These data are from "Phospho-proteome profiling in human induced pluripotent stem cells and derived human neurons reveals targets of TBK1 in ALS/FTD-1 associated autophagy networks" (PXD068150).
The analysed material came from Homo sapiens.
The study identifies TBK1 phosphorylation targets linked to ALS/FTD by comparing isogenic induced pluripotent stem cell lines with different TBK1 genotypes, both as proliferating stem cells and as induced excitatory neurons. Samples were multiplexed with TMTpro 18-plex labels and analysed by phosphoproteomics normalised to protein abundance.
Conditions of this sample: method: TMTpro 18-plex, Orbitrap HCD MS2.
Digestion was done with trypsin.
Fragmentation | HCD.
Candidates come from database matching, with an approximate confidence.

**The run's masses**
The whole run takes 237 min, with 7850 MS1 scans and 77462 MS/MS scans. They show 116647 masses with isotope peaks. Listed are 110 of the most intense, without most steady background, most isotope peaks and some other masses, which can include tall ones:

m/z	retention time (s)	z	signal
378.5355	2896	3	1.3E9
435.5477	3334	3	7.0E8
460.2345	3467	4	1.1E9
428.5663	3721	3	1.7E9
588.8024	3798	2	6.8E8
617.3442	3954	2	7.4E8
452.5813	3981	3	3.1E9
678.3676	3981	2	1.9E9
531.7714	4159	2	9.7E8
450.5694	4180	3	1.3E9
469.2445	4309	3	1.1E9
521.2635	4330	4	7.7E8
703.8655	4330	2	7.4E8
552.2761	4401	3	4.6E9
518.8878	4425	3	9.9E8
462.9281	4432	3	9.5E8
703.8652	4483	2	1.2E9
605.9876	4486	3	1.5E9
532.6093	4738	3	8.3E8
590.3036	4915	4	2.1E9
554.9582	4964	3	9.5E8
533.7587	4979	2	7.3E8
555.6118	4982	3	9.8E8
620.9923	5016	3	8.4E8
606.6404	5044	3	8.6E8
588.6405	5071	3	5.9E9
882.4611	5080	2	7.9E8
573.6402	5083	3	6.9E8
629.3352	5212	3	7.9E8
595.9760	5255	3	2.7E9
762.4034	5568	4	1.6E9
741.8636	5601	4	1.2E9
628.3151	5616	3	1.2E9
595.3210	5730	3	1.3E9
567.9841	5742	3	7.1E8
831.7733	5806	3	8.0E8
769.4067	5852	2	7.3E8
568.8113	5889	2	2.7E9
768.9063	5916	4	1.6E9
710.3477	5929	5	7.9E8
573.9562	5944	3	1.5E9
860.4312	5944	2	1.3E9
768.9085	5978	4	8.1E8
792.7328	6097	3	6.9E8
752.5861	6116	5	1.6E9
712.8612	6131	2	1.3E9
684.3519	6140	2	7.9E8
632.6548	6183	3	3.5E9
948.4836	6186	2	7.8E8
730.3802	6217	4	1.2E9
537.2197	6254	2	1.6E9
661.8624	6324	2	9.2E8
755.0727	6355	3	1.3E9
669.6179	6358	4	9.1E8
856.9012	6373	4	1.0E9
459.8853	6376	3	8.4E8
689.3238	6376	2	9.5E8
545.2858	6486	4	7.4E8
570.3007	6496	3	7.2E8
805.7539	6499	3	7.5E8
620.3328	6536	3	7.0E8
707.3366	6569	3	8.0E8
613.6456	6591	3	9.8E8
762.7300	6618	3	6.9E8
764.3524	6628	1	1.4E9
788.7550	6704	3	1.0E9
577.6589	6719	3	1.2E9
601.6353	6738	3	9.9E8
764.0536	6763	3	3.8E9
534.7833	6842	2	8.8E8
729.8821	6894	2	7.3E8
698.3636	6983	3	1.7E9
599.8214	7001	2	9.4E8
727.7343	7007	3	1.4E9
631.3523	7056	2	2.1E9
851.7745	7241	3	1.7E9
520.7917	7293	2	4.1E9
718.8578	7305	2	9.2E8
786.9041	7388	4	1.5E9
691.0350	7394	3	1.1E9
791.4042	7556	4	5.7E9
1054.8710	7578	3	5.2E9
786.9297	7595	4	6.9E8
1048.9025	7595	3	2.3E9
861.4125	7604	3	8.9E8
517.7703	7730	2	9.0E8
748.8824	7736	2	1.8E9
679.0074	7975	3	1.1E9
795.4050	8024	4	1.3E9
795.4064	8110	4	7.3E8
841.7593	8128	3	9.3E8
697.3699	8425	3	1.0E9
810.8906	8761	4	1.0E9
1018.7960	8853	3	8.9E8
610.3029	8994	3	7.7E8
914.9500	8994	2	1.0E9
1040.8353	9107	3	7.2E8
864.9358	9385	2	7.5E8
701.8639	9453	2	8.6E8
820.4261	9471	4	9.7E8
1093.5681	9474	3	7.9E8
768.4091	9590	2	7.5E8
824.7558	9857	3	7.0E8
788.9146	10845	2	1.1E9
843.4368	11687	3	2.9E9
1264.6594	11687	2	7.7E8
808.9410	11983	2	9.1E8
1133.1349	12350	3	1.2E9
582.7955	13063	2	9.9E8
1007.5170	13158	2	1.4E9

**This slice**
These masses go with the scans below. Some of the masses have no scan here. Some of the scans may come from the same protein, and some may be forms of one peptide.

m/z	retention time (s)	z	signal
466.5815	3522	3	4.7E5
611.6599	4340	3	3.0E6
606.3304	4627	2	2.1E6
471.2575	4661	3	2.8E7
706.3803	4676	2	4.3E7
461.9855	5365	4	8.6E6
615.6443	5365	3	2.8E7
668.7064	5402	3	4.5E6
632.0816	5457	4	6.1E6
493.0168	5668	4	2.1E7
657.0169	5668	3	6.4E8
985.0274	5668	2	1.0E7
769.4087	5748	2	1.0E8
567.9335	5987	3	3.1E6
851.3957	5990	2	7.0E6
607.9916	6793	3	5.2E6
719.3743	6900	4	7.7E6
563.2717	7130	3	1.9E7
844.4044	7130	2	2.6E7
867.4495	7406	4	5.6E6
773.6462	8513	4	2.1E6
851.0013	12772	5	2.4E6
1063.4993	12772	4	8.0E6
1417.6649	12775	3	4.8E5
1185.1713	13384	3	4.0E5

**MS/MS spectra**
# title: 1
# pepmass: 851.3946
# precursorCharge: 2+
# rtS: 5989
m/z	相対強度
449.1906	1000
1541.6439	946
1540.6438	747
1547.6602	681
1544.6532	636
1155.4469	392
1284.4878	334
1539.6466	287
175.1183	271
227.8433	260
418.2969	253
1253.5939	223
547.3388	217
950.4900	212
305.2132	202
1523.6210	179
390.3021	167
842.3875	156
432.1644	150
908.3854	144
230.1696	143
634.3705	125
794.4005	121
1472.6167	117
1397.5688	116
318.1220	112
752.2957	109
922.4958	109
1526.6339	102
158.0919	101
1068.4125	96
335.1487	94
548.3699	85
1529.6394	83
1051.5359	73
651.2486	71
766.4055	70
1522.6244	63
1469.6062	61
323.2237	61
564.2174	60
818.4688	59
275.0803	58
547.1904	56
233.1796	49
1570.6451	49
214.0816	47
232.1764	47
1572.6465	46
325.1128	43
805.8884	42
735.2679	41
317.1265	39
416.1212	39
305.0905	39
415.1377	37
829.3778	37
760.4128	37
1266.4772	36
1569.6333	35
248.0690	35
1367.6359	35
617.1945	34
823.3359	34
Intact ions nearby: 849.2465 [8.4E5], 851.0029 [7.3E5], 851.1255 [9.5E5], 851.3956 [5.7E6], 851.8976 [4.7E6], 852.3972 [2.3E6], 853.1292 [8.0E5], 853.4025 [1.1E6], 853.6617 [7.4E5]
Annotated peaks: 158.0919 [y1-NH3], 175.1183 [y1], 248.0690 [internal-SC[+57.0215]], 275.0803 [internal-NC[+57.0215]], 305.0905 [internal-SC[+57.0215]G], 305.2132 [whole tag], 317.1265 [internal-C[+57.0215]GV], 318.1220 [y2-NH3], 335.1487 [y2], 390.3021 [a1], 418.2969 [b1], 432.1644 [y3-NH3], 449.1906 [y3], 547.1904 [y4-NH3], 547.3388 [b2], 564.2174 [y4], 634.3705 [b3], 651.2486 [y5], 735.2679 [y6-NH3], 752.2957 [y6], 766.4055 [a4], 794.4005 [b4], 842.3875 [precursor-H2O²⁺], 908.3854 [y8], 922.4958 [a6], 950.4900 [b6], 1051.5359 [b7], 1068.4125 [y9], 1155.4469 [y10], 1253.5939 [b9], 1266.4772 [y11-H2O], 1284.4878 [y11], 1367.6359 [b10]
Sequence: [+304.2071]-LESC[+57.0215]GVTSDNC[+57.0215]R
Confidence: 0.99
Other contenders: nothing close

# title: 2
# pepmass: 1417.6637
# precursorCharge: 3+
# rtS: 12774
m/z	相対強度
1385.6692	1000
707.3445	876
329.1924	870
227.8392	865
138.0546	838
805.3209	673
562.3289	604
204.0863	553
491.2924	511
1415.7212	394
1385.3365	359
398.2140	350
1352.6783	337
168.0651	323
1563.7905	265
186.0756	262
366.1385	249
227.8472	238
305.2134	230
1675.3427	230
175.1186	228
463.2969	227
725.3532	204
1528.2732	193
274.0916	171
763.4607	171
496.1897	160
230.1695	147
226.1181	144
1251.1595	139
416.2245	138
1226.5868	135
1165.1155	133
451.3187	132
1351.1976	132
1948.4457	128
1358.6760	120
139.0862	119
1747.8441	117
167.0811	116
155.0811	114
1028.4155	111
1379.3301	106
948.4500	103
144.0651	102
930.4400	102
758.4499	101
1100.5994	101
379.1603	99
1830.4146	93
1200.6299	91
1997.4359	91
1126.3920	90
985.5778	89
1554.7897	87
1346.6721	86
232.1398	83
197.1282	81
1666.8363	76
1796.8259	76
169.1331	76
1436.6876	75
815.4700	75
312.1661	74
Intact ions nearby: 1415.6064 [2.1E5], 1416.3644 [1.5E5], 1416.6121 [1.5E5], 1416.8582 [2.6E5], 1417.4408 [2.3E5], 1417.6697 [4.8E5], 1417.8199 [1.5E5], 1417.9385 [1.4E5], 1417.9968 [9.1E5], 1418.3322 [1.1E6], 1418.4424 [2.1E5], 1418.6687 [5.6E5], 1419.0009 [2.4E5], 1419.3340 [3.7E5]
Annotated peaks: 175.1186 [y1], 226.1181 [internal-PGA], 232.1398 [y2], 305.2134 [whole tag], 312.1661 [y3-NH3], 329.1924 [y3], 398.2140 [y4-H3PO4], 463.2969 [a1], 491.2924 [b1], 496.1897 [y4], 562.3289 [b2], 707.3445 [y7-H3PO4], 758.4499 [b4], 805.3209 [y7], 815.4700 [b5], 985.5778 [b7], 1028.4155 [y10-H3PO4], 1126.3920 [y10], 1554.7897 [b29-NH3²⁺]
Sequence: [+304.2071]-WAPVGAVAEARPGATAFLEEATAEEPGAAPGS[+79.9663]PPDS[+79.9663]PGR
Confidence: 0.85
Other contenders: nothing close

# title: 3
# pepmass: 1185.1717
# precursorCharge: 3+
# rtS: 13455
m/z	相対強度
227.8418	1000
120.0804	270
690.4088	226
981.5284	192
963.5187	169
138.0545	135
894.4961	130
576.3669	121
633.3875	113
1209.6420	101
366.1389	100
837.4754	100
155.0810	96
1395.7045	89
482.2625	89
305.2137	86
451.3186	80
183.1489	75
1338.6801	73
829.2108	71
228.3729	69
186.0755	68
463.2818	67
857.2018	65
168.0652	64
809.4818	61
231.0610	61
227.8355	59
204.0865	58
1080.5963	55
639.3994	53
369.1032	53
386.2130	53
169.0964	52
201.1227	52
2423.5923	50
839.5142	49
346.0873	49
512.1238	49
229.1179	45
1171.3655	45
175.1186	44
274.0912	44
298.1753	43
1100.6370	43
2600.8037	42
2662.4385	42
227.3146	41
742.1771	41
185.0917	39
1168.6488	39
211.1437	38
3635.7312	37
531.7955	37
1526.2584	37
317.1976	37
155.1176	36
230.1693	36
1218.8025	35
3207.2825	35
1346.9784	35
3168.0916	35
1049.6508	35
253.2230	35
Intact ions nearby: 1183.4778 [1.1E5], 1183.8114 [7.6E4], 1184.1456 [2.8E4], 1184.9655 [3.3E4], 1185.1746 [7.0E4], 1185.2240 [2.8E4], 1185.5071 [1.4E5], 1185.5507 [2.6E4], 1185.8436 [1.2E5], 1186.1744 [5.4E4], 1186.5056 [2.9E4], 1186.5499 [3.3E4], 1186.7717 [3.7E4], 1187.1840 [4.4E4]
Annotated peaks: 120.0804 [imm F], 229.1179 [y2-H2O], 298.1753 [internal-PLS], 305.2137 [whole tag], 346.0873 [internal-DDD], 463.2818 [b2], 576.3669 [b3], 633.3875 [b4], 690.4088 [b5], 809.4818 [a6], 837.4754 [b6], 894.4961 [b7], 963.5187 [b8-H2O], 981.5284 [b8], 1080.5963 [b9], 1171.3655 [y10-H3PO4], 1209.6420 [b10], 1338.6801 [b11], 1395.7045 [b12]
Sequence: [+304.2071]-GTLGGFGSVEEGPLSTGSSFILS[+79.9663]S[+79.9663]DDDDDDI
Confidence: 0.35
Other contenders: [+304.2071]-GTLGGFGSVEEGPLSTGSS[+79.9663]FILSS[+79.9663]DDDDDDI (prob. 0.10); [+304.2071]-GTLGGFGSVEEGPLSTGS[+79.9663]SFILSS[+79.9663]DDDDDDI (prob. 0.10); [+304.2071]-GTLGGFGSVEEGPLS[+79.9663]TGSSFILSS[+79.9663]DDDDDDI (prob. 0.05)
The doubt is over which residue is modified.

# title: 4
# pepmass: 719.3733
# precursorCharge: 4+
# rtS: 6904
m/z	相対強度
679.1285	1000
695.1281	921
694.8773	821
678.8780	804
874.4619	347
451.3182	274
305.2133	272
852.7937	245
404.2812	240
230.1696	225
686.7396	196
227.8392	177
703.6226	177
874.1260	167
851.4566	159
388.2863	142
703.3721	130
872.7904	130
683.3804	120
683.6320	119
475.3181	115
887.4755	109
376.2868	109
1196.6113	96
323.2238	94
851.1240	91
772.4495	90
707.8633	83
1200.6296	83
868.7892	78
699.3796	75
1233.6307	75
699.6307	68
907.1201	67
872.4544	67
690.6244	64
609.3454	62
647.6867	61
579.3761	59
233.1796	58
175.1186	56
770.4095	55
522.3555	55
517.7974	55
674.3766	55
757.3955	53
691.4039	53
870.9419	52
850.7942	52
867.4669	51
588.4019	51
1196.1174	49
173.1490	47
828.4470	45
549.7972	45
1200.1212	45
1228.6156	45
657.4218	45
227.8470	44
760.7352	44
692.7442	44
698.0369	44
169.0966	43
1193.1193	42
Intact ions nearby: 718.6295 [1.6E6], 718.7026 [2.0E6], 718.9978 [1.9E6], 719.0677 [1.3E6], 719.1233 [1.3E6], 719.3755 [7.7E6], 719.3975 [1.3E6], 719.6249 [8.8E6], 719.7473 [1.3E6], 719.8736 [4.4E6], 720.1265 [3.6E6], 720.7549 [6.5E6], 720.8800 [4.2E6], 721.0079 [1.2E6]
Annotated peaks: 305.2133 [whole tag], 376.2868 [a1], 404.2812 [b1], 451.3182 [y1], 475.3181 [b2], 517.7974 [y6-CH4SO²⁺], 549.7972 [y6²⁺], 588.4019 [b3], 657.4218 [b4-H3PO4], 694.8773 [precursor-H3PO4⁴⁺], 695.1281 [precursor-H3PO4⁴⁺ isotope], 703.3721 [precursor-CH4SO⁴⁺], 703.6226 [precursor-CH4SO⁴⁺ isotope], 772.4495 [b5-H3PO4], 887.4755 [b6-H3PO4]
Sequence: [+304.2071]-VALS[+79.9663]DDETK[+304.2071]ETENM[+15.9949]RK[+304.2071]
Confidence: 0.95
Other contenders: nothing close

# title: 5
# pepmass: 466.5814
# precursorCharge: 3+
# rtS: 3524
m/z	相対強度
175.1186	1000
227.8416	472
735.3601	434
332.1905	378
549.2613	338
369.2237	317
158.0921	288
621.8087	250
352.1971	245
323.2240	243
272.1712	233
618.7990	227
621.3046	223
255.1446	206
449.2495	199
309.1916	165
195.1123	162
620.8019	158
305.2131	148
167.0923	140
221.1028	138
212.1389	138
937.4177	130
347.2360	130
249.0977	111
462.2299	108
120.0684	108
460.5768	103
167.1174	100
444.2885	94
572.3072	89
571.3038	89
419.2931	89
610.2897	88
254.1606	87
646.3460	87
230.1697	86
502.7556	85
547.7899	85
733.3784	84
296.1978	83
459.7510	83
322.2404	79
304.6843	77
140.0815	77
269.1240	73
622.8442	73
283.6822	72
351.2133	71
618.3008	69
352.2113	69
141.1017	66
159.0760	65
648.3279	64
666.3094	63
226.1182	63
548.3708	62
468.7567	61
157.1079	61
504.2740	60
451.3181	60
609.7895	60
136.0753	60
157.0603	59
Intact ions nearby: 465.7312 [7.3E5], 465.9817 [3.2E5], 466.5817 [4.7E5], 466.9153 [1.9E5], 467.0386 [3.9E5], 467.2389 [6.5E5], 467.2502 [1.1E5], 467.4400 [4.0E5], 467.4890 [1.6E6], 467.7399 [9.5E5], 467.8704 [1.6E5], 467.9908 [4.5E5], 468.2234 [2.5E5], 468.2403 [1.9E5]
Annotated peaks: 157.1079 [y1-H2O], 158.0921 [y1-NH3], 175.1186 [y1], 305.2131 [whole tag], 332.1905 [b3²⁺], 459.7510 [b6-H2O²⁺], 460.5768 [precursor-H2O³⁺], 462.2299 [y4], 468.7567 [b6²⁺], 504.2740 [b7²⁺], 547.7899 [b8²⁺], 549.2613 [y5], 646.3460 [b3-NH3], 648.3279 [y6], 733.3784 [b4-NH3], 735.3601 [y7], 937.4177 [y9]
Sequence: [+304.2071]-RSDSVSASER
Confidence: 0.99
Other contenders: nothing close

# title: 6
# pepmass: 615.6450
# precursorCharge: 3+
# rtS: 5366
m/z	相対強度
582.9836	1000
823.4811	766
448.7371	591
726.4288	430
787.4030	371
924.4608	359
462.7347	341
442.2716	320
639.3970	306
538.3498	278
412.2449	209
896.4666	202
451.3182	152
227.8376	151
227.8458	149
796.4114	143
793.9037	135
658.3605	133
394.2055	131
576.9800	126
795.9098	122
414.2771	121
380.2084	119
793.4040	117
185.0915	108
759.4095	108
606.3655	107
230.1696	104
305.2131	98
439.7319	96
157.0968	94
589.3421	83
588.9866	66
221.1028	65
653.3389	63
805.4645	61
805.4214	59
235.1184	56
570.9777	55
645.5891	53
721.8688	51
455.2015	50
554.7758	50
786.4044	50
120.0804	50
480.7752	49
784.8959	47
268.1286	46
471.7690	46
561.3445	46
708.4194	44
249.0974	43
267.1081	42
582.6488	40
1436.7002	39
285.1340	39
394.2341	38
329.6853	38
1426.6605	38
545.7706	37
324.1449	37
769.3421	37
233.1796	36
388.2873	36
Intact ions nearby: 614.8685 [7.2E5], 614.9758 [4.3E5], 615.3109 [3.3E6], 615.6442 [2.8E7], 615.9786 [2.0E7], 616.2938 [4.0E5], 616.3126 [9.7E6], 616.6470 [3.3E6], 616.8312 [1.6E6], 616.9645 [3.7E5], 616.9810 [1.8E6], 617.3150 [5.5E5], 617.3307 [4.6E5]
Annotated peaks: 120.0804 [imm F], 157.0968 [internal-PS-CO], 185.0915 [internal-PS], 235.1184 [internal-HP], 249.0974 [internal-EH-H2O], 267.1081 [internal-EH], 305.2131 [whole tag], 329.6853 [b3-H3PO4²⁺], 394.2055 [b4-H3PO4²⁺], 412.2449 [y5²⁺], 414.2771 [a1], 442.2716 [b1], 451.3182 [y1], 462.7347 [b5-H3PO4²⁺], 471.7690 [y6-H2O²⁺], 480.7752 [y6²⁺], 538.3498 [y2], 554.7758 [b7-H3PO4²⁺], 561.3445 [a2], 582.9836 [precursor-H3PO4³⁺], 589.3421 [b2], 639.3970 [y3], 653.3389 [y9-H3PO4²⁺], 658.3605 [b3-H3PO4], 708.4194 [y4-H2O], 726.4288 [y4], 787.4030 [b4-H3PO4], 805.4645 [y5-H2O], 823.4811 [y5], 924.4608 [b5-H3PO4]
Sequence: [+304.2071]-HFS[+79.9663]EHPSTSK[+304.2071]
Confidence: 0.99
Other contenders: nothing close

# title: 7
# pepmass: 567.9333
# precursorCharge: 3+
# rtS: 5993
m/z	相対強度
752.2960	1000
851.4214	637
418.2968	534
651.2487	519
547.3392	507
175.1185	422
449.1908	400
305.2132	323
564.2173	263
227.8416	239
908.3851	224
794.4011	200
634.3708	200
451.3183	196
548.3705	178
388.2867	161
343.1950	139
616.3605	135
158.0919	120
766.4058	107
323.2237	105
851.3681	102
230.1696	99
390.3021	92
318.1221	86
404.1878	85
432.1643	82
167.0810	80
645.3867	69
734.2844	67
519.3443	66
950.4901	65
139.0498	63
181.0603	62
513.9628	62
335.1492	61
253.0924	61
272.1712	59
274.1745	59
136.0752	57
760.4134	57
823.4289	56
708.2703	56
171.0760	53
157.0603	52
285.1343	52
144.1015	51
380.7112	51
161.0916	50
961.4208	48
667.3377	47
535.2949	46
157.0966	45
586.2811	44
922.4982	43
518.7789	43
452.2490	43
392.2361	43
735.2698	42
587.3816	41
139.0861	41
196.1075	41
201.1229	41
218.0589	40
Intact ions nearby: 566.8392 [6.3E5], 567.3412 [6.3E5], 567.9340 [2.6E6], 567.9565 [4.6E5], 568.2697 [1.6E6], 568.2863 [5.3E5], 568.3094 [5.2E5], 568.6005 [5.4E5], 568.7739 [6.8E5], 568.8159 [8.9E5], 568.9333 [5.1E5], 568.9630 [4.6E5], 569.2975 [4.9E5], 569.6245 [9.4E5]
Same neutral mass as scan 1, at another charge and at about the same time. Shared peaks include scan 1's b6, y1, y2, y3, y4, y5, y6 and y8.
Annotated peaks: 157.0966 [internal-GV], 158.0919 [y1-NH3], 175.1185 [y1], 201.1229 [internal-VT], 218.0589 [internal-C[+57.0215]G], 305.2132 [whole tag], 318.1221 [y2-NH3], 335.1492 [y2], 390.3021 [a1], 418.2968 [b1], 432.1643 [y3-NH3], 449.1908 [y3], 519.3443 [a2], 547.3392 [b2], 564.2173 [y4], 616.3605 [b3-H2O], 634.3708 [b3], 651.2487 [y5], 734.2844 [y6-H2O], 735.2698 [y6-NH3], 752.2960 [y6], 766.4058 [a4], 794.4011 [b4], 823.4289 [a5], 851.3681 [y7], 851.4214 [b5], 908.3851 [y8], 922.4982 [a6], 950.4901 [b6]
Sequence: [+304.2071]-LESC[+57.0215]GVTSDNC[+57.0215]R
Confidence: 0.99
Other contenders: nothing close

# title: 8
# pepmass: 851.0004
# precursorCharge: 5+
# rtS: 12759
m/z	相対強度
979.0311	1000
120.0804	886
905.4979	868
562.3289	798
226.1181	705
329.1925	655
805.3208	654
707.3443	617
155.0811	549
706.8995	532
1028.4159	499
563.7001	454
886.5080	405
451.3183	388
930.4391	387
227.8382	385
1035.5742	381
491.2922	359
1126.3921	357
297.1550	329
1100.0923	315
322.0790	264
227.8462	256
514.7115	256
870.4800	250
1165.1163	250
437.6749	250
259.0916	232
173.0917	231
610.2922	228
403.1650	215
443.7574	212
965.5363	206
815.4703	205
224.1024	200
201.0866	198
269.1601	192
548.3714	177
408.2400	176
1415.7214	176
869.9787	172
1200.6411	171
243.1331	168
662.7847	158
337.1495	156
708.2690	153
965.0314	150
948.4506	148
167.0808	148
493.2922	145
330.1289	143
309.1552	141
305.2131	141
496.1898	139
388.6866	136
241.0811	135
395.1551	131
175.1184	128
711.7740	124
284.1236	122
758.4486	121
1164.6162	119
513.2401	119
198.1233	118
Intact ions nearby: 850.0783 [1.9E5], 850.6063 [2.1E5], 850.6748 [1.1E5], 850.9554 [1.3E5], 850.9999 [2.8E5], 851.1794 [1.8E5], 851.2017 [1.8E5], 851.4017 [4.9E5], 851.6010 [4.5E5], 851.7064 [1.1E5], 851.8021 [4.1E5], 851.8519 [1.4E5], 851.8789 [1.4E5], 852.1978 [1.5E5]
The same neutral mass as scan 2, at another charge and at about the same time. The peaks in common include that scan's b2, b4, b5, y1, y3, y4, y7 and y10.
Annotated peaks: 120.0804 [imm F], 155.0811 [internal-PG], 173.0917 [internal-AT], 175.1184 [y1], 201.0866 [internal-AE], 226.1181 [internal-PGA], 241.0811 [internal-EE-H2O], 243.1331 [internal-LE], 259.0916 [internal-EE], 284.1236 [internal-EPG], 297.1550 [internal-PGAA], 305.2131 [whole tag], 322.0790 [internal-PGS[+79.9663]], 329.1925 [y3], 330.1289 [internal-EEA], 403.1650 [y7²⁺], 437.6749 [y8-H3PO4²⁺], 491.2922 [b1], 496.1898 [y4], 513.2401 [y5-H3PO4], 514.7115 [y10-H3PO4²⁺], 562.3289 [b2], 563.7001 [y10²⁺], 610.2922 [y6-H3PO4], 662.7847 [y14-H3PO4²⁺], 706.8995 [b11²⁺], 707.3443 [y7-H3PO4], 708.2690 [y6], 711.7740 [y14²⁺], 758.4486 [b4], 805.3208 [y7], 815.4703 [b5], 869.9787 [b15²⁺], 870.4800 [b15²⁺ isotope], 886.5080 [b6], 905.4979 [b16²⁺], 979.0311 [b17²⁺], 1028.4159 [y10-H3PO4], 1035.5742 [b18²⁺], 1100.0923 [b19²⁺], 1126.3921 [y10], 1164.6162 [b20²⁺], 1165.1163 [b20²⁺ isotope]
Sequence: [+304.2071]-WAPVGAVAEARPGATAFLEEATAEEPGAAPGS[+79.9663]PPDS[+79.9663]PGR
Confidence: 0.99
Other contenders: nothing close

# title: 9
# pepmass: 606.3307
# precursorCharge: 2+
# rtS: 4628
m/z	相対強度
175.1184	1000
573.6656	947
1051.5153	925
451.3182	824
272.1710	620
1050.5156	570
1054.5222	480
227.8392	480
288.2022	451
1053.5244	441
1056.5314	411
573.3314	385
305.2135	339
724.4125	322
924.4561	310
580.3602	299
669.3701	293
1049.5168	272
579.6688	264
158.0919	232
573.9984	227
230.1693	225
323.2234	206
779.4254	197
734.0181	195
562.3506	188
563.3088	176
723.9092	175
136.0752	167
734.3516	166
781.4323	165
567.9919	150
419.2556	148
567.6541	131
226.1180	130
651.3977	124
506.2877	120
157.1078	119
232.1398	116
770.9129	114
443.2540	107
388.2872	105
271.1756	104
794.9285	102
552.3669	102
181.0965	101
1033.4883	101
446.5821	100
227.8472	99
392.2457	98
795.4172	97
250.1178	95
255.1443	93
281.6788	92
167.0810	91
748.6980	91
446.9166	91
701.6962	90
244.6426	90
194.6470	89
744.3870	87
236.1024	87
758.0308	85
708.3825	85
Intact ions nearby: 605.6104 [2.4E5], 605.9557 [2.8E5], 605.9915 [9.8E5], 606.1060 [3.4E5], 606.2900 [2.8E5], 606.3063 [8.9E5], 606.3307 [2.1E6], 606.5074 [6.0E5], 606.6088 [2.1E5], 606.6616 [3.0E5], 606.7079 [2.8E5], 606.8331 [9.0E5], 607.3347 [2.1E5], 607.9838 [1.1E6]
Annotated peaks: 157.1078 [y1-H2O], 158.0919 [y1-NH3], 175.1184 [y1], 271.1756 [y2-NH3], 288.2022 [y2], 305.2135 [whole tag], 392.2457 [b1], 708.3825 [b4], 795.4172 [b5], 924.4561 [b6]
Sequence: [+304.2071]-STNTSELR
Confidence: 0.99
Other contenders: nothing close

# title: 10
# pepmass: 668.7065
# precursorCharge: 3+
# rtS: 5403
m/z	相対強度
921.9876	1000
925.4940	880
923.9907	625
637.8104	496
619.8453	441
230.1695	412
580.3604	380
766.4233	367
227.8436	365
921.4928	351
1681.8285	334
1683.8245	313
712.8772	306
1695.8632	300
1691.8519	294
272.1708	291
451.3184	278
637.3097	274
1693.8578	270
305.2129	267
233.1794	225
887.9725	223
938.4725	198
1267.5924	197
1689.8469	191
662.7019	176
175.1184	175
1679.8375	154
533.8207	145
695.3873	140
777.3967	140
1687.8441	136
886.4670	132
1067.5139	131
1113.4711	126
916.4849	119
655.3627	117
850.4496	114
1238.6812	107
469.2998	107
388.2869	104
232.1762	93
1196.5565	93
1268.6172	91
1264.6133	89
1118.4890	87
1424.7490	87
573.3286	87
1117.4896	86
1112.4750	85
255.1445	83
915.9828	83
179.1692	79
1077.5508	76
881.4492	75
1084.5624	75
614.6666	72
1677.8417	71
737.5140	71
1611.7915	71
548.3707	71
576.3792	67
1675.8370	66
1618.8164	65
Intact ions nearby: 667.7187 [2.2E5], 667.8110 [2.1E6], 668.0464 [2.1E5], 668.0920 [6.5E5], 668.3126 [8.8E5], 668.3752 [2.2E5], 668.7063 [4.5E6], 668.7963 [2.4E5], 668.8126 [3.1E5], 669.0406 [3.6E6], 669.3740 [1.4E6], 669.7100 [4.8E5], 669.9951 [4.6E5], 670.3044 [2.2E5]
Annotated peaks: 305.2129 [whole tag], 451.3184 [y1], 469.2998 [b3²⁺], 533.8207 [b4²⁺], 580.3604 [y2], 619.8453 [b6²⁺], 655.3627 [b7²⁺], 662.7019 [precursor-H2O³⁺], 695.3873 [y3], 712.8772 [b8²⁺], 737.5140 [b1], 766.4233 [y4], 777.3967 [b9²⁺], 881.4492 [y5], 938.4725 [y6], 1067.5139 [y7], 1196.5565 [y8], 1238.6812 [b6], 1267.5924 [y9], 1424.7490 [b8]
Sequence: [+304.2071]-K[+304.2071]AEEGDADEK[+304.2071]
Confidence: 0.99
Other contenders: nothing close

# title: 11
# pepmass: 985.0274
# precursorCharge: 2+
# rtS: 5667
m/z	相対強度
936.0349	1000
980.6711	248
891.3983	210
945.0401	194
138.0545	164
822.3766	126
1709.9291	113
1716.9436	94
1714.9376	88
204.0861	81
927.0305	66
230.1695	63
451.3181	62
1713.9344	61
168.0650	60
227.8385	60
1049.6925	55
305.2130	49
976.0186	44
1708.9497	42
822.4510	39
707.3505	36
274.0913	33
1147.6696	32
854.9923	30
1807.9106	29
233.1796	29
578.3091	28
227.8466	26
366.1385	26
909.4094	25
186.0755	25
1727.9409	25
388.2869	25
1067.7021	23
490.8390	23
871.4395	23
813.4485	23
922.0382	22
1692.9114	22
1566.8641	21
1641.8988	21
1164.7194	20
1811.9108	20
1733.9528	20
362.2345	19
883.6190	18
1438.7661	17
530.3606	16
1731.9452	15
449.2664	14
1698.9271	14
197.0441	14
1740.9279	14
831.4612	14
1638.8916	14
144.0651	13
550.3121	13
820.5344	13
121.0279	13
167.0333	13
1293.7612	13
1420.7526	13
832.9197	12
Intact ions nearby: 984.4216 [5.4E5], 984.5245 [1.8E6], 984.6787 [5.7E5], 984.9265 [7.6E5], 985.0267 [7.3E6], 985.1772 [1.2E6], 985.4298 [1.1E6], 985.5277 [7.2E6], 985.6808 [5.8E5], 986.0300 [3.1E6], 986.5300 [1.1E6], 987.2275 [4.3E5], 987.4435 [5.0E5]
Annotated peaks: 305.2130 [whole tag], 362.2345 [b1], 449.2664 [b2], 451.3181 [y1], 530.3606 [internal-PK[+304.2071]], 550.3121 [a3], 578.3091 [b3], 707.3505 [b4], 822.3766 [b5], 883.6190 [y2], 891.3983 [b6-H3PO4], 936.0349 [precursor-H3PO4²⁺], 976.0186 [precursor-H2O²⁺], 980.6711 [y3], 1049.6925 [y4-H3PO4], 1147.6696 [y4], 1164.7194 [y5-H3PO4], 1293.7612 [y6-H3PO4], 1420.7526 [b8-H3PO4]
Sequence: [+304.2071]-GSEEDS[+79.9663]PK[+304.2071]K[+304.2071]
Confidence: 0.99
Other contenders: nothing close

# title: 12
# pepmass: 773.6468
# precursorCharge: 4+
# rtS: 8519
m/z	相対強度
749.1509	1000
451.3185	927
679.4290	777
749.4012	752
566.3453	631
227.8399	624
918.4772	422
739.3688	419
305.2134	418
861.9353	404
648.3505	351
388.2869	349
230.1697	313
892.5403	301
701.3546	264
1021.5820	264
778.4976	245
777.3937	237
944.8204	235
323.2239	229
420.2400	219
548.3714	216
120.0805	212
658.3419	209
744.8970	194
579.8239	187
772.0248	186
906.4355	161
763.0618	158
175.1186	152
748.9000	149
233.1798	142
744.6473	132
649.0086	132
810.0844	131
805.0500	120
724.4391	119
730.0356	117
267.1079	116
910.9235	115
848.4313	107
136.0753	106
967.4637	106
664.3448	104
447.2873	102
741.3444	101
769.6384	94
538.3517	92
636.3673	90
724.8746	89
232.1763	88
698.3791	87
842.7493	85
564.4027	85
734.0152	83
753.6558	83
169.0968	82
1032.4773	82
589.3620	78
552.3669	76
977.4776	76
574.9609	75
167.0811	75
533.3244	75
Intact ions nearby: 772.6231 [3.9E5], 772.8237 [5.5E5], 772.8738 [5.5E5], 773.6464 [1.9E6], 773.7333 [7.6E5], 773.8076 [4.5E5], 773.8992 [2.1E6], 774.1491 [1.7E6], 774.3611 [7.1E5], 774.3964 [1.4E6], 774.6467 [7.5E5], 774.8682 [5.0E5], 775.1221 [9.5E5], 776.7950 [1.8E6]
Annotated peaks: 267.1079 [internal-HE], 305.2134 [whole tag], 420.2400 [b1], 451.3185 [y1], 533.3244 [b2], 566.3453 [y2], 579.8239 [y7²⁺], 636.3673 [y8²⁺], 648.3505 [b3], 679.4290 [y3], 734.0152 [b13³⁺], 749.1509 [precursor-H3PO4⁴⁺], 749.4012 [a4], 772.0248 [b14³⁺], 777.3937 [b4], 778.4976 [y4], 805.0500 [b15³⁺], 842.7493 [b16³⁺], 861.9353 [b10-H3PO4²⁺], 892.5403 [y5], 906.4355 [b5], 910.9235 [b10²⁺], 918.4772 [b11-H3PO4²⁺], 967.4637 [b11²⁺], 1021.5820 [y6], 1032.4773 [b7-H3PO4]
Sequence: [+304.2071]-DLDEEGS[+79.9663]EK[+304.2071]ELHENVLDK[+304.2071]
Confidence: 0.99
Other contenders: nothing close

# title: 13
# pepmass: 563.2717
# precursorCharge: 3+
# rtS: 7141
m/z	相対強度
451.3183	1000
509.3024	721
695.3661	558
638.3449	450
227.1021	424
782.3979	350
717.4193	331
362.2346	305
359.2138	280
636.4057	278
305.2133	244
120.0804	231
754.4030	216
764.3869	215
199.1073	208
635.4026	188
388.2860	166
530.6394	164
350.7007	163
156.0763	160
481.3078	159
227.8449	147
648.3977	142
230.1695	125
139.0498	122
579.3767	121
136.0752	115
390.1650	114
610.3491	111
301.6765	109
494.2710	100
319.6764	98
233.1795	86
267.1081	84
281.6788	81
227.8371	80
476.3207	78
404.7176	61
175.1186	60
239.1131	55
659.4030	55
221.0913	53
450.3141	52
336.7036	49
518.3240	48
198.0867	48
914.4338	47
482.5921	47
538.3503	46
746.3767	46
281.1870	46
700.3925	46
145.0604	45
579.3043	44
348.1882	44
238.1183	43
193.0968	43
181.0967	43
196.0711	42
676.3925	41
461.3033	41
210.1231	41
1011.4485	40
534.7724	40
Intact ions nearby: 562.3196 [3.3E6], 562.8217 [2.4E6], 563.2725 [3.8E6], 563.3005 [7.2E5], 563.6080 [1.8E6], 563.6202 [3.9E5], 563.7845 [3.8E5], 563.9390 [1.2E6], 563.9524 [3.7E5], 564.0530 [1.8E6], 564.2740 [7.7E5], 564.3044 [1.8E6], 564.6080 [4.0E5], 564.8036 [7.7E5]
Annotated peaks: 120.0804 [imm F], 145.0604 [internal-GS], 281.6788 [y2-NH3²⁺], 305.2133 [whole tag], 362.2346 [b1], 404.7176 [y4-H3PO4²⁺], 451.3183 [y1], 481.3078 [a2], 509.3024 [b2], 579.3767 [y2], 610.3491 [a3], 638.3449 [b3], 648.3977 [y3-H3PO4], 695.3661 [b4], 746.3767 [y3], 754.4030 [a5], 764.3869 [b5-H2O], 782.3979 [b5], 1011.4485 [b7-H3PO4]
Sequence: [+304.2071]-GFEGSC[+57.0215]S[+79.9663]QK[+304.2071]
Confidence: 0.99
Other contenders: nothing close

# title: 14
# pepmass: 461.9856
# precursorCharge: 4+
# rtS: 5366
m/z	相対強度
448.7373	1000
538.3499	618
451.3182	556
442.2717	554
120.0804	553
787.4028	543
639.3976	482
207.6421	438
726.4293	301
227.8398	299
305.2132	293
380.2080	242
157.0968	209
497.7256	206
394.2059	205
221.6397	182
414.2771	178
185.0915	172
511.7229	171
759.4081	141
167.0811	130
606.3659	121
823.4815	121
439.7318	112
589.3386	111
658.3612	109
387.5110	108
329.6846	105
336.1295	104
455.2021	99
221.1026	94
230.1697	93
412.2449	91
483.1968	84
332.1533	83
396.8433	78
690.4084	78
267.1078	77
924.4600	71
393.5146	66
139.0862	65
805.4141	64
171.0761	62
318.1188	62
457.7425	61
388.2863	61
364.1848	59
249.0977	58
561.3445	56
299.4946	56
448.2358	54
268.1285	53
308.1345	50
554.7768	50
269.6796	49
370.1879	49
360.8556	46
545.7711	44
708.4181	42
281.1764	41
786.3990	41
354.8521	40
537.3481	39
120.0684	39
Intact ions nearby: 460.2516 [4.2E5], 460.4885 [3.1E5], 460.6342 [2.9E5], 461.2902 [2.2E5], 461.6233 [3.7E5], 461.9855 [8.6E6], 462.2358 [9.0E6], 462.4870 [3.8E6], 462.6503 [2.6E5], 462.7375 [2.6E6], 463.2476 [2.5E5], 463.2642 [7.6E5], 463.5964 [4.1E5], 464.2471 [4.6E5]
Same neutral mass as scan 6, in a different charge state and at about the same time. The peaks in common include that scan's b1, b2, y1, y2, y3, y4, y5 and y5²⁺.
Annotated peaks: 120.0804 [imm F], 157.0968 [internal-PS-CO], 167.0811 [internal-PS-H2O], 185.0915 [internal-PS], 221.6397 [b1²⁺], 249.0977 [internal-EH-H2O], 267.1078 [internal-EH], 269.6796 [y2²⁺], 305.2132 [whole tag], 329.6846 [b3-H3PO4²⁺], 394.2059 [b4-H3PO4²⁺], 412.2449 [y5²⁺], 414.2771 [a1], 442.2717 [b1], 451.3182 [y1], 511.7229 [b5²⁺], 538.3499 [y2], 554.7768 [b7-H3PO4²⁺], 561.3445 [a2], 589.3386 [b2], 639.3976 [y3], 658.3612 [b3-H3PO4], 708.4181 [y4-H2O], 726.4293 [y4], 787.4028 [b4-H3PO4], 823.4815 [y5], 924.4600 [b5-H3PO4]
Sequence: [+304.2071]-HFS[+79.9663]EHPSTSK[+304.2071]
Confidence: 0.99
Other contenders: nothing close

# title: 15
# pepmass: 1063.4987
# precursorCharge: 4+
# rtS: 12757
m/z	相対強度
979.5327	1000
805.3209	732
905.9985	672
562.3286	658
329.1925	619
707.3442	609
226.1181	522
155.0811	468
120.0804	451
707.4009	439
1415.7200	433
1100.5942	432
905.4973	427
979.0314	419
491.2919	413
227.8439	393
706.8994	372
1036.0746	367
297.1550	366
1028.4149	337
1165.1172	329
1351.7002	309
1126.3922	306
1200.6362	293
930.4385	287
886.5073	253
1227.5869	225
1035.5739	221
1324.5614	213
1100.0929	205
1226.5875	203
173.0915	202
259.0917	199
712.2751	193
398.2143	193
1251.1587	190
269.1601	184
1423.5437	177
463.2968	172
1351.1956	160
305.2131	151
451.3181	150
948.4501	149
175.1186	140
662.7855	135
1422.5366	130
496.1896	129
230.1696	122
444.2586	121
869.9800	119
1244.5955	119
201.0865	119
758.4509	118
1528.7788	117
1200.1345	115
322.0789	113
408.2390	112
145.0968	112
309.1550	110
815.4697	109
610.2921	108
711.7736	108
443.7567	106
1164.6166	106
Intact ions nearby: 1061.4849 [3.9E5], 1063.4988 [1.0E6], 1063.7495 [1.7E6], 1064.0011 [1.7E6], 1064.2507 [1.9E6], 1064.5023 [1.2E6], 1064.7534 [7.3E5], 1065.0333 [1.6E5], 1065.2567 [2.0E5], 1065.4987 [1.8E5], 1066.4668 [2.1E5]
Same neutral mass as scan 8, in a different charge state and at about the same time. The peaks in common include that scan's b19²⁺, b20²⁺, y1, y3, y4, y7, y10 and y14²⁺.
Annotated peaks: 120.0804 [imm F], 145.0968 [internal-AT-CO], 155.0811 [internal-PG], 173.0915 [internal-AT], 175.1186 [y1], 201.0865 [internal-AE], 226.1181 [internal-PGA], 259.0917 [internal-EE], 297.1550 [internal-PGAA], 305.2131 [whole tag], 322.0789 [internal-PGS[+79.9663]], 329.1925 [y3], 398.2143 [y4-H3PO4], 463.2968 [a1], 491.2919 [b1], 496.1896 [y4], 562.3286 [b2], 610.2921 [y6-H3PO4], 662.7855 [y14-H3PO4²⁺], 706.8994 [b11²⁺], 707.3442 [y7-H3PO4], 707.4009 [b11²⁺ isotope], 711.7736 [y14²⁺], 758.4509 [b4], 805.3209 [y7], 815.4697 [b5], 869.9800 [b15²⁺], 886.5073 [b6], 905.4973 [b16²⁺], 905.9985 [b16²⁺ isotope], 979.0314 [b17²⁺], 1028.4149 [y10-H3PO4], 1035.5739 [b18²⁺], 1036.0746 [b18²⁺ isotope], 1100.0929 [b19²⁺], 1100.5942 [b19²⁺ isotope], 1126.3922 [y10], 1164.6166 [b20²⁺], 1200.1345 [b21²⁺], 1200.6362 [b21²⁺ isotope], 1324.5614 [y14-H3PO4], 1422.5366 [y14], 1423.5437 [y14 isotope]
Sequence: [+304.2071]-WAPVGAVAEARPGATAFLEEATAEEPGAAPGS[+79.9663]PPDS[+79.9663]PGR
Confidence: 0.99
Other contenders: nothing close

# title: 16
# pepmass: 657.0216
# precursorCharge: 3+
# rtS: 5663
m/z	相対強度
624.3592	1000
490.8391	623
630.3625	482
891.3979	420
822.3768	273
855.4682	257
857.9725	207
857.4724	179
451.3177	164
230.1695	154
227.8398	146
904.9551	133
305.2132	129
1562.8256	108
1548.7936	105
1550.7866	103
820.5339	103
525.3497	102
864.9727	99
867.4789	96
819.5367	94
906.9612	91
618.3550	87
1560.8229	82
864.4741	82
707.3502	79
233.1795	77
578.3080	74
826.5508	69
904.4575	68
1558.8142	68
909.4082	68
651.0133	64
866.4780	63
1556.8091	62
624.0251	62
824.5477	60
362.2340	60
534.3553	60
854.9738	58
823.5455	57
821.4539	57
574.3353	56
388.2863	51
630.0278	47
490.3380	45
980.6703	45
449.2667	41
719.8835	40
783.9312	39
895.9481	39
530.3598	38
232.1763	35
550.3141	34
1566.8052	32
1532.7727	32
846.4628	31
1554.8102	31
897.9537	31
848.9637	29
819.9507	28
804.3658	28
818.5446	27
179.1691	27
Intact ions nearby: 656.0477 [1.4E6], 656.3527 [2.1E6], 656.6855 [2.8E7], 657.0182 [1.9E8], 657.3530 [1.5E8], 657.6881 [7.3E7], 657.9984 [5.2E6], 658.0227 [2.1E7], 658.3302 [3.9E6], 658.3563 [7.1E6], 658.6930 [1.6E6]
The same neutral mass as scan 11, in a different charge state and at about the same time. Recurring here: scan 11's b1, b2, b3, b4, b5, y1 and y3.
Annotated peaks: 305.2132 [whole tag], 362.2340 [b1], 449.2667 [b2], 451.3177 [y1], 490.8391 [y3²⁺], 525.3497 [y4-H3PO4²⁺], 530.3598 [internal-PK[+304.2071]], 550.3141 [a3], 574.3353 [y4²⁺], 578.3080 [b3], 624.3592 [precursor-H3PO4³⁺], 651.0133 [precursor-H2O³⁺], 707.3502 [b4], 804.3658 [b5-H2O], 822.3768 [b5], 891.3979 [b6-H3PO4], 980.6703 [y3]
Sequence: [+304.2071]-GSEEDS[+79.9663]PK[+304.2071]K[+304.2071]
Confidence: 0.99
Other contenders: nothing close

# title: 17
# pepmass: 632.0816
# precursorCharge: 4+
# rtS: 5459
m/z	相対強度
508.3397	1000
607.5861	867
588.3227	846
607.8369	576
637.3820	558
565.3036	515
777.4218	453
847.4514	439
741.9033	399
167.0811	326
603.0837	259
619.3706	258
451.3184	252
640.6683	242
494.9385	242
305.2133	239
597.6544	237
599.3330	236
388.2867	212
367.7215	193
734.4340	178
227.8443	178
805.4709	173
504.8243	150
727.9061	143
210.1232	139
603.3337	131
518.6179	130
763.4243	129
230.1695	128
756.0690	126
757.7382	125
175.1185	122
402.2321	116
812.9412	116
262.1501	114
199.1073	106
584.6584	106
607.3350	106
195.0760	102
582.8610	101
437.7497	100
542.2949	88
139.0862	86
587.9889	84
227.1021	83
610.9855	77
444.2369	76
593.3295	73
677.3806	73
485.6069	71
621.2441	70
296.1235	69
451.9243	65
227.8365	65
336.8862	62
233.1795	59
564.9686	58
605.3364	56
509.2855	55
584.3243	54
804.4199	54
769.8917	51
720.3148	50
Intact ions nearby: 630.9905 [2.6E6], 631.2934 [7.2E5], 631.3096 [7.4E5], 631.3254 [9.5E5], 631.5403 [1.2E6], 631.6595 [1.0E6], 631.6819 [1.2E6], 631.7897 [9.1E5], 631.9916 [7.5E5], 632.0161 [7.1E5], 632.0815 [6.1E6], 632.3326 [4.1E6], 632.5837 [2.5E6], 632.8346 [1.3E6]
Annotated peaks: 199.1073 [internal-PE-CO], 227.1021 [internal-PE], 305.2133 [whole tag], 336.8862 [b3³⁺], 367.7215 [y4²⁺], 402.2321 [y5-H3PO4²⁺], 437.7497 [y6-H3PO4²⁺], 451.3184 [y1], 451.9243 [b6³⁺], 494.9385 [b7³⁺], 504.8243 [b3²⁺], 508.3397 [y2], 518.6179 [b8³⁺], 542.2949 [b9³⁺], 607.5861 [precursor-H3PO4⁴⁺], 607.8369 [precursor-H3PO4⁴⁺ isotope], 619.3706 [y3-H2O], 637.3820 [y3], 677.3806 [b6²⁺], 734.4340 [y4], 741.9033 [b7²⁺], 777.4218 [b8²⁺], 804.4199 [b9-NH3²⁺], 812.9412 [b9²⁺], 847.4514 [b10-H3PO4²⁺]
Sequence: [+304.2071]-RK[+304.2071]DSEEEAAS[+79.9663]PEGK[+304.2071]
Confidence: 0.99
Other contenders: nothing close

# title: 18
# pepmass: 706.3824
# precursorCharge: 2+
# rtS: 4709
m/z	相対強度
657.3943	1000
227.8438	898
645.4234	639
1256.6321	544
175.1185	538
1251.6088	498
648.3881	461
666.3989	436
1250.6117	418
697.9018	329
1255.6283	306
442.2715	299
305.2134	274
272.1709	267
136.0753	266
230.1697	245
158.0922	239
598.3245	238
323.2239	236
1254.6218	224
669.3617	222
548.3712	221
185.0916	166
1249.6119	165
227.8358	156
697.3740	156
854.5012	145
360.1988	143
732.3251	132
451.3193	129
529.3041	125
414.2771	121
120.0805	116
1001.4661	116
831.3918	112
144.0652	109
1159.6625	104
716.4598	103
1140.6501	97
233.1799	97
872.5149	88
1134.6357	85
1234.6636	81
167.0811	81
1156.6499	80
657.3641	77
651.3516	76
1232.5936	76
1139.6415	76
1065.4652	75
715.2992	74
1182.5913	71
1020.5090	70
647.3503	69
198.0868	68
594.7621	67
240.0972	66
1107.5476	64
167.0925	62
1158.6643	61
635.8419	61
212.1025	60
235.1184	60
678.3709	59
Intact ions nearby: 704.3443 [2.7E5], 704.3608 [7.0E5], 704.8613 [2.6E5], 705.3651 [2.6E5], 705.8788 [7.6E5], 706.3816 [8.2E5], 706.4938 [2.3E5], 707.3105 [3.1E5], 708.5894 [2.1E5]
Annotated peaks: 305.2134 [whole tag], 414.2771 [a1], 442.2715 [b1], 451.3193 [y1], 529.3041 [b2], 548.3712 [y2], 598.3245 [b3-H3PO4], 645.4234 [y3], 657.3943 [precursor-H3PO4²⁺], 669.3617 [b4-H3PO4], 697.3740 [precursor-H2O²⁺], 716.4598 [y4], 872.5149 [y6-H3PO4]
Sequence: [+304.2071]-HSS[+79.9663]APPK[+304.2071]
Confidence: 0.98
Other contenders: nothing close

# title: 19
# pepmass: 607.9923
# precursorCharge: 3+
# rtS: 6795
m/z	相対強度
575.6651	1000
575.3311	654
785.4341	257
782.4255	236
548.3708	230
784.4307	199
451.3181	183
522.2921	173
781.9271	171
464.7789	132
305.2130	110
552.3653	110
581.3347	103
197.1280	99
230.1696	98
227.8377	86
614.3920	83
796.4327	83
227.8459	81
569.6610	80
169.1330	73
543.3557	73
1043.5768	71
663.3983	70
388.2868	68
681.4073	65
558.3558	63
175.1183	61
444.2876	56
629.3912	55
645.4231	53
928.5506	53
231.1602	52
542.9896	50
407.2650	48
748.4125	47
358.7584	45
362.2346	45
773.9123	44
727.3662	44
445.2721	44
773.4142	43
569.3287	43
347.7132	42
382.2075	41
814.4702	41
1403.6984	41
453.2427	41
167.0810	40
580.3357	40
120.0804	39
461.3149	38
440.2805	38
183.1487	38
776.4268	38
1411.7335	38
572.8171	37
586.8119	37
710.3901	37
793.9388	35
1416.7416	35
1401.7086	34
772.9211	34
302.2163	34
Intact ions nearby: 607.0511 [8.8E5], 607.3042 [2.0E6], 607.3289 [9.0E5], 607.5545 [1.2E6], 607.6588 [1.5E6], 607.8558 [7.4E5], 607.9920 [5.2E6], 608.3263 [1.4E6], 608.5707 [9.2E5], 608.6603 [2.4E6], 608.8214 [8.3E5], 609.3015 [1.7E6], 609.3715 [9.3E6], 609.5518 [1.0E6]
Annotated peaks: 231.1602 [b1²⁺], 305.2130 [whole tag], 407.2650 [b5-H3PO4²⁺], 451.3181 [y1], 461.3149 [b1], 464.7789 [b6-H3PO4²⁺], 522.2921 [b7-H3PO4²⁺], 543.3557 [b2-NH3], 552.3653 [y2], 575.3311 [precursor-H3PO4³⁺], 575.6651 [precursor-H3PO4³⁺ isotope], 586.8119 [b8-H3PO4²⁺], 614.3920 [b3-NH3], 663.3983 [y3-H2O], 681.4073 [y3], 796.4327 [y4], 928.5506 [b6-H3PO4], 1043.5768 [b7-H3PO4]
Sequence: [+304.2071]-RVALS[+79.9663]DDETK[+304.2071]
Confidence: 0.99
Other contenders: nothing close

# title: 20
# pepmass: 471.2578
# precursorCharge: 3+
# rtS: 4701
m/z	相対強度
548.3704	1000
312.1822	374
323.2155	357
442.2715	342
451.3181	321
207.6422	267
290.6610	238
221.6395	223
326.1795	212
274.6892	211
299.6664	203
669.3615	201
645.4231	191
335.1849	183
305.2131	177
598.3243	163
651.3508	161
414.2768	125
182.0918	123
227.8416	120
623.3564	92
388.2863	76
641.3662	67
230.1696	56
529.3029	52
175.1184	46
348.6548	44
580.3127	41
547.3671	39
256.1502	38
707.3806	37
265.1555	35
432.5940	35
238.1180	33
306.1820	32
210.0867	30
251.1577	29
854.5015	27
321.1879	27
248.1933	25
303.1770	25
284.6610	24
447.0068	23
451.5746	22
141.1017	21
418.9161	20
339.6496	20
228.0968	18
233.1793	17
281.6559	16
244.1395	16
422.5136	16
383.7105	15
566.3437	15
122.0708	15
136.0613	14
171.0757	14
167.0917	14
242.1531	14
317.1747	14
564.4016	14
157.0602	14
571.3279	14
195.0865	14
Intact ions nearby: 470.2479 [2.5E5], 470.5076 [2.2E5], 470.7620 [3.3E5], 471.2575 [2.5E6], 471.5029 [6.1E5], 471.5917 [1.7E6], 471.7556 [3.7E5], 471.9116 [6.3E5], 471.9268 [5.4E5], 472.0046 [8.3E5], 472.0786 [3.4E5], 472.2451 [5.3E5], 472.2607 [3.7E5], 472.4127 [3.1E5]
The same neutral mass as scan 18, at another charge and at about the same time. Shared peaks include that scan's b1, b2, y1, y2 and y3.
Annotated peaks: 221.6395 [b1²⁺], 256.1502 [b2-H2O²⁺], 265.1555 [b2²⁺], 274.6892 [y2²⁺], 299.6664 [b3-H3PO4²⁺], 305.2131 [whole tag], 323.2155 [y3²⁺], 335.1849 [b4-H3PO4²⁺], 339.6496 [b3-H2O²⁺], 348.6548 [b3²⁺], 383.7105 [b5-H3PO4²⁺], 414.2768 [a1], 442.2715 [b1], 451.3181 [y1], 529.3029 [b2], 548.3704 [y2], 598.3243 [b3-H3PO4], 645.4231 [y3], 669.3615 [b4-H3PO4]
Sequence: [+304.2071]-HSS[+79.9663]APPK[+304.2071]
Confidence: 0.98
Other contenders: nothing close

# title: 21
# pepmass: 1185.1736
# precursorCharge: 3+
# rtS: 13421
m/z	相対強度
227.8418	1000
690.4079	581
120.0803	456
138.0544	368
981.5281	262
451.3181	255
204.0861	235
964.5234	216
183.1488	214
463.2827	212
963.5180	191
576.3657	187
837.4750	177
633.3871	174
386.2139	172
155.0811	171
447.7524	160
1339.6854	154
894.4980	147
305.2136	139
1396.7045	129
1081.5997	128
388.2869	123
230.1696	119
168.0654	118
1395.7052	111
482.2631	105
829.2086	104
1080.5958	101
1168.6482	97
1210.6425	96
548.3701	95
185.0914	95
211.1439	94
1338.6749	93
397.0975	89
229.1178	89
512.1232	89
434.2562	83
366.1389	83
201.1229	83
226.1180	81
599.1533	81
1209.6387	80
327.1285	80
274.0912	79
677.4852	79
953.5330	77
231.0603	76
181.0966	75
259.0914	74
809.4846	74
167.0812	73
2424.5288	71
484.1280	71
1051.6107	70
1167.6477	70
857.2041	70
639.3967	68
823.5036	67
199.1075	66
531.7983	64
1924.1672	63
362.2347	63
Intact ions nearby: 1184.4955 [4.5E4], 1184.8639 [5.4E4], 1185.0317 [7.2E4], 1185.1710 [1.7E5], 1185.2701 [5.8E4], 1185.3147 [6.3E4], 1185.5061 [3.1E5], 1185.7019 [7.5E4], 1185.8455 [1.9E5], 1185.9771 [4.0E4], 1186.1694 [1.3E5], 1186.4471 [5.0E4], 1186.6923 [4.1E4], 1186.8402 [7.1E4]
Annotated peaks: 120.0803 [imm F], 229.1178 [y2-H2O], 305.2136 [whole tag], 362.2347 [b1], 463.2827 [b2], 548.3701 [a3], 576.3657 [b3], 633.3871 [b4], 690.4079 [b5], 809.4846 [a6], 837.4750 [b6], 894.4980 [b7], 953.5330 [a8], 963.5180 [b8-H2O], 964.5234 [b8-H2O isotope], 981.5281 [b8], 1080.5958 [b9], 1081.5997 [b9 isotope], 1209.6387 [b10], 1210.6425 [b10 isotope], 1338.6749 [b11], 1395.7052 [b12], 1396.7045 [b12 isotope]
Sequence: [+304.2071]-GTLGGFGSVEEGPLSTGSS[+79.9663]FILSS[+79.9663]DDDDDDI
Confidence: 0.10
Other contenders: [+304.2071]-GTLGGFGSVEEGPLSTGSS[+79.9663]FILS[+79.9663]SDDDDDDI (prob. 0.10); [+304.2071]-GTLGGFGSVEEGPLS[+79.9663]TGSSFILSS[+79.9663]DDDDDDI (prob. 0.10); [+304.2071]-GTLGGFGSVEEGPLS[+79.9663]TGSSFILS[+79.9663]SDDDDDDI (prob. 0.10)
The doubt is over which residue is modified.

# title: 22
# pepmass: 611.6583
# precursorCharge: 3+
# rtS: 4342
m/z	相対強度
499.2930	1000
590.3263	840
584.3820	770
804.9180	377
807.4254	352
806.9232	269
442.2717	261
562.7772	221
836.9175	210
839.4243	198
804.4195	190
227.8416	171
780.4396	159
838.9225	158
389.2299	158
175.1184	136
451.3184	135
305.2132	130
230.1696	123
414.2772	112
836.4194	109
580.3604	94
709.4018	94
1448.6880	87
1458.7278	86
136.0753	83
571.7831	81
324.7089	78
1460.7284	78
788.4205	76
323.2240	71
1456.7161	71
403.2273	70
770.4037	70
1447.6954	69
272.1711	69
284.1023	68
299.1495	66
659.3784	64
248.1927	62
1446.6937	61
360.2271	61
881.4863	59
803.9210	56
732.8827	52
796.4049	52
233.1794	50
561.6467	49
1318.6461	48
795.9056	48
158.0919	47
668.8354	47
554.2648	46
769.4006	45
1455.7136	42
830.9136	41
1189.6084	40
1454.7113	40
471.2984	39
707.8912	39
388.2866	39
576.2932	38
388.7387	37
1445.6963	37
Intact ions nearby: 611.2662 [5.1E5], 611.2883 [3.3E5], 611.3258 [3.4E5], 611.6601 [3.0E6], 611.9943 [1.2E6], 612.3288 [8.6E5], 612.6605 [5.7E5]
Annotated peaks: 305.2132 [whole tag], 403.2273 [b4²⁺], 451.3184 [y1], 580.3604 [y2], 590.3263 [precursor-CH4SO³⁺], 659.3784 [b3-NH3], 709.4018 [y3], 780.4396 [y4], 788.4205 [b4-NH3], 881.4863 [y5], 1189.6084 [b8-CH4SO], 1318.6461 [b9-CH4SO]
Sequence: [+304.2071]-TRNEM[+15.9949]TAEEK[+304.2071]
Confidence: 0.90
Other contenders: nothing close

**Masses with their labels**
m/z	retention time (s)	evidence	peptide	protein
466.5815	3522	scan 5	[+304.2071]-RSDSVSASER	HTATSF1
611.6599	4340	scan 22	[+304.2071]-TRNEM[+15.9949]TAEEK[+304.2071]	SUPT16H
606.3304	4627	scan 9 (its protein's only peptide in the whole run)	[+304.2071]-STNTSELR	RELB (rests on one peptide)
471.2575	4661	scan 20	[+304.2071]-HSS[+79.9663]APPK[+304.2071]	SUPT16H (or a close relative)
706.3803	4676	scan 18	[+304.2071]-HSS[+79.9663]APPK[+304.2071]	SUPT16H (or a close relative)
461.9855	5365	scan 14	[+304.2071]-HFS[+79.9663]EHPSTSK[+304.2071]	HTATSF1
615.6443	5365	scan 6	[+304.2071]-HFS[+79.9663]EHPSTSK[+304.2071]	HTATSF1
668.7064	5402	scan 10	[+304.2071]-K[+304.2071]AEEGDADEK[+304.2071]	HTATSF1
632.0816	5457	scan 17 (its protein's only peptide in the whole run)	[+304.2071]-RK[+304.2071]DSEEEAAS[+79.9663]PEGK[+304.2071]	FANCE (rests on one peptide)
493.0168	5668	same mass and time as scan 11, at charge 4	[+304.2071]-GSEEDS[+79.9663]PK[+304.2071]K[+304.2071]	HTATSF1
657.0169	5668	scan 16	[+304.2071]-GSEEDS[+79.9663]PK[+304.2071]K[+304.2071]	HTATSF1
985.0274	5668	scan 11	[+304.2071]-GSEEDS[+79.9663]PK[+304.2071]K[+304.2071]	HTATSF1
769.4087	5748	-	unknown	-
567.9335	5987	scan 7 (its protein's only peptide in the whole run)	[+304.2071]-LESC[+57.0215]GVTSDNC[+57.0215]R	RNH1 (rests on one peptide)
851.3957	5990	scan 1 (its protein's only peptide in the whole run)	[+304.2071]-LESC[+57.0215]GVTSDNC[+57.0215]R	RNH1 (rests on one peptide)
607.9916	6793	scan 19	[+304.2071]-RVALS[+79.9663]DDETK[+304.2071]	POLD3
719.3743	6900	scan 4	[+304.2071]-VALS[+79.9663]DDETK[+304.2071]ETENM[+15.9949]RK[+304.2071]	POLD3
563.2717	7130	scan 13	[+304.2071]-GFEGSC[+57.0215]S[+79.9663]QK[+304.2071]	HTATSF1
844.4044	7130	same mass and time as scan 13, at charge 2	[+304.2071]-GFEGSC[+57.0215]S[+79.9663]QK[+304.2071]	HTATSF1
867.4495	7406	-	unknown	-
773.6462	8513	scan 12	[+304.2071]-DLDEEGS[+79.9663]EK[+304.2071]ELHENVLDK[+304.2071]	HTATSF1
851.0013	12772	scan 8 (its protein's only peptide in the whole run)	[+304.2071]-WAPVGAVAEARPGATAFLEEATAEEPGAAPGS[+79.9663]PPDS[+79.9663]PGR	RUNDC1 (rests on one peptide)
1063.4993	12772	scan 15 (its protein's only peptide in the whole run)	[+304.2071]-WAPVGAVAEARPGATAFLEEATAEEPGAAPGS[+79.9663]PPDS[+79.9663]PGR	RUNDC1 (rests on one peptide)
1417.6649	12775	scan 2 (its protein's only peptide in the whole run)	[+304.2071]-WAPVGAVAEARPGATAFLEEATAEEPGAAPGS[+79.9663]PPDS[+79.9663]PGR	RUNDC1 (rests on one peptide)
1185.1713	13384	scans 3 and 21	[+304.2071]-GTLGGFGSVEEGPLSTGSSFILS[+79.9663]S[+79.9663]DDDDDDI (only a guess)	HTATSF1, if the peptide is right

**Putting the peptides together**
- Scans 4 and 19: 2 peptides of DNA polymerase delta subunit 3 (POLD3, Q15054). These scans cover residues 303-319 of its 466 residues.
- Scans 5, 6, 10, 11, 12, 13, 14 and 16: 6 peptides of 17S U2 SnRNP complex component HTATSF1 (HTATSF1, O43719). These scans cover residues 384-393, 401-410, 475-483, 493-501, 573-590 and 662-671 of its 755 residues. Scans 3 and 21 may belong here too.
- Scans 18, 20 and 22: 2 peptides of FACT complex subunit SPT16 (SUPT16H, Q9Y5B9). These scans cover residues 464-473 and 1037-1043 of its 1047 residues. 1 of the peptides could also come from a close relative.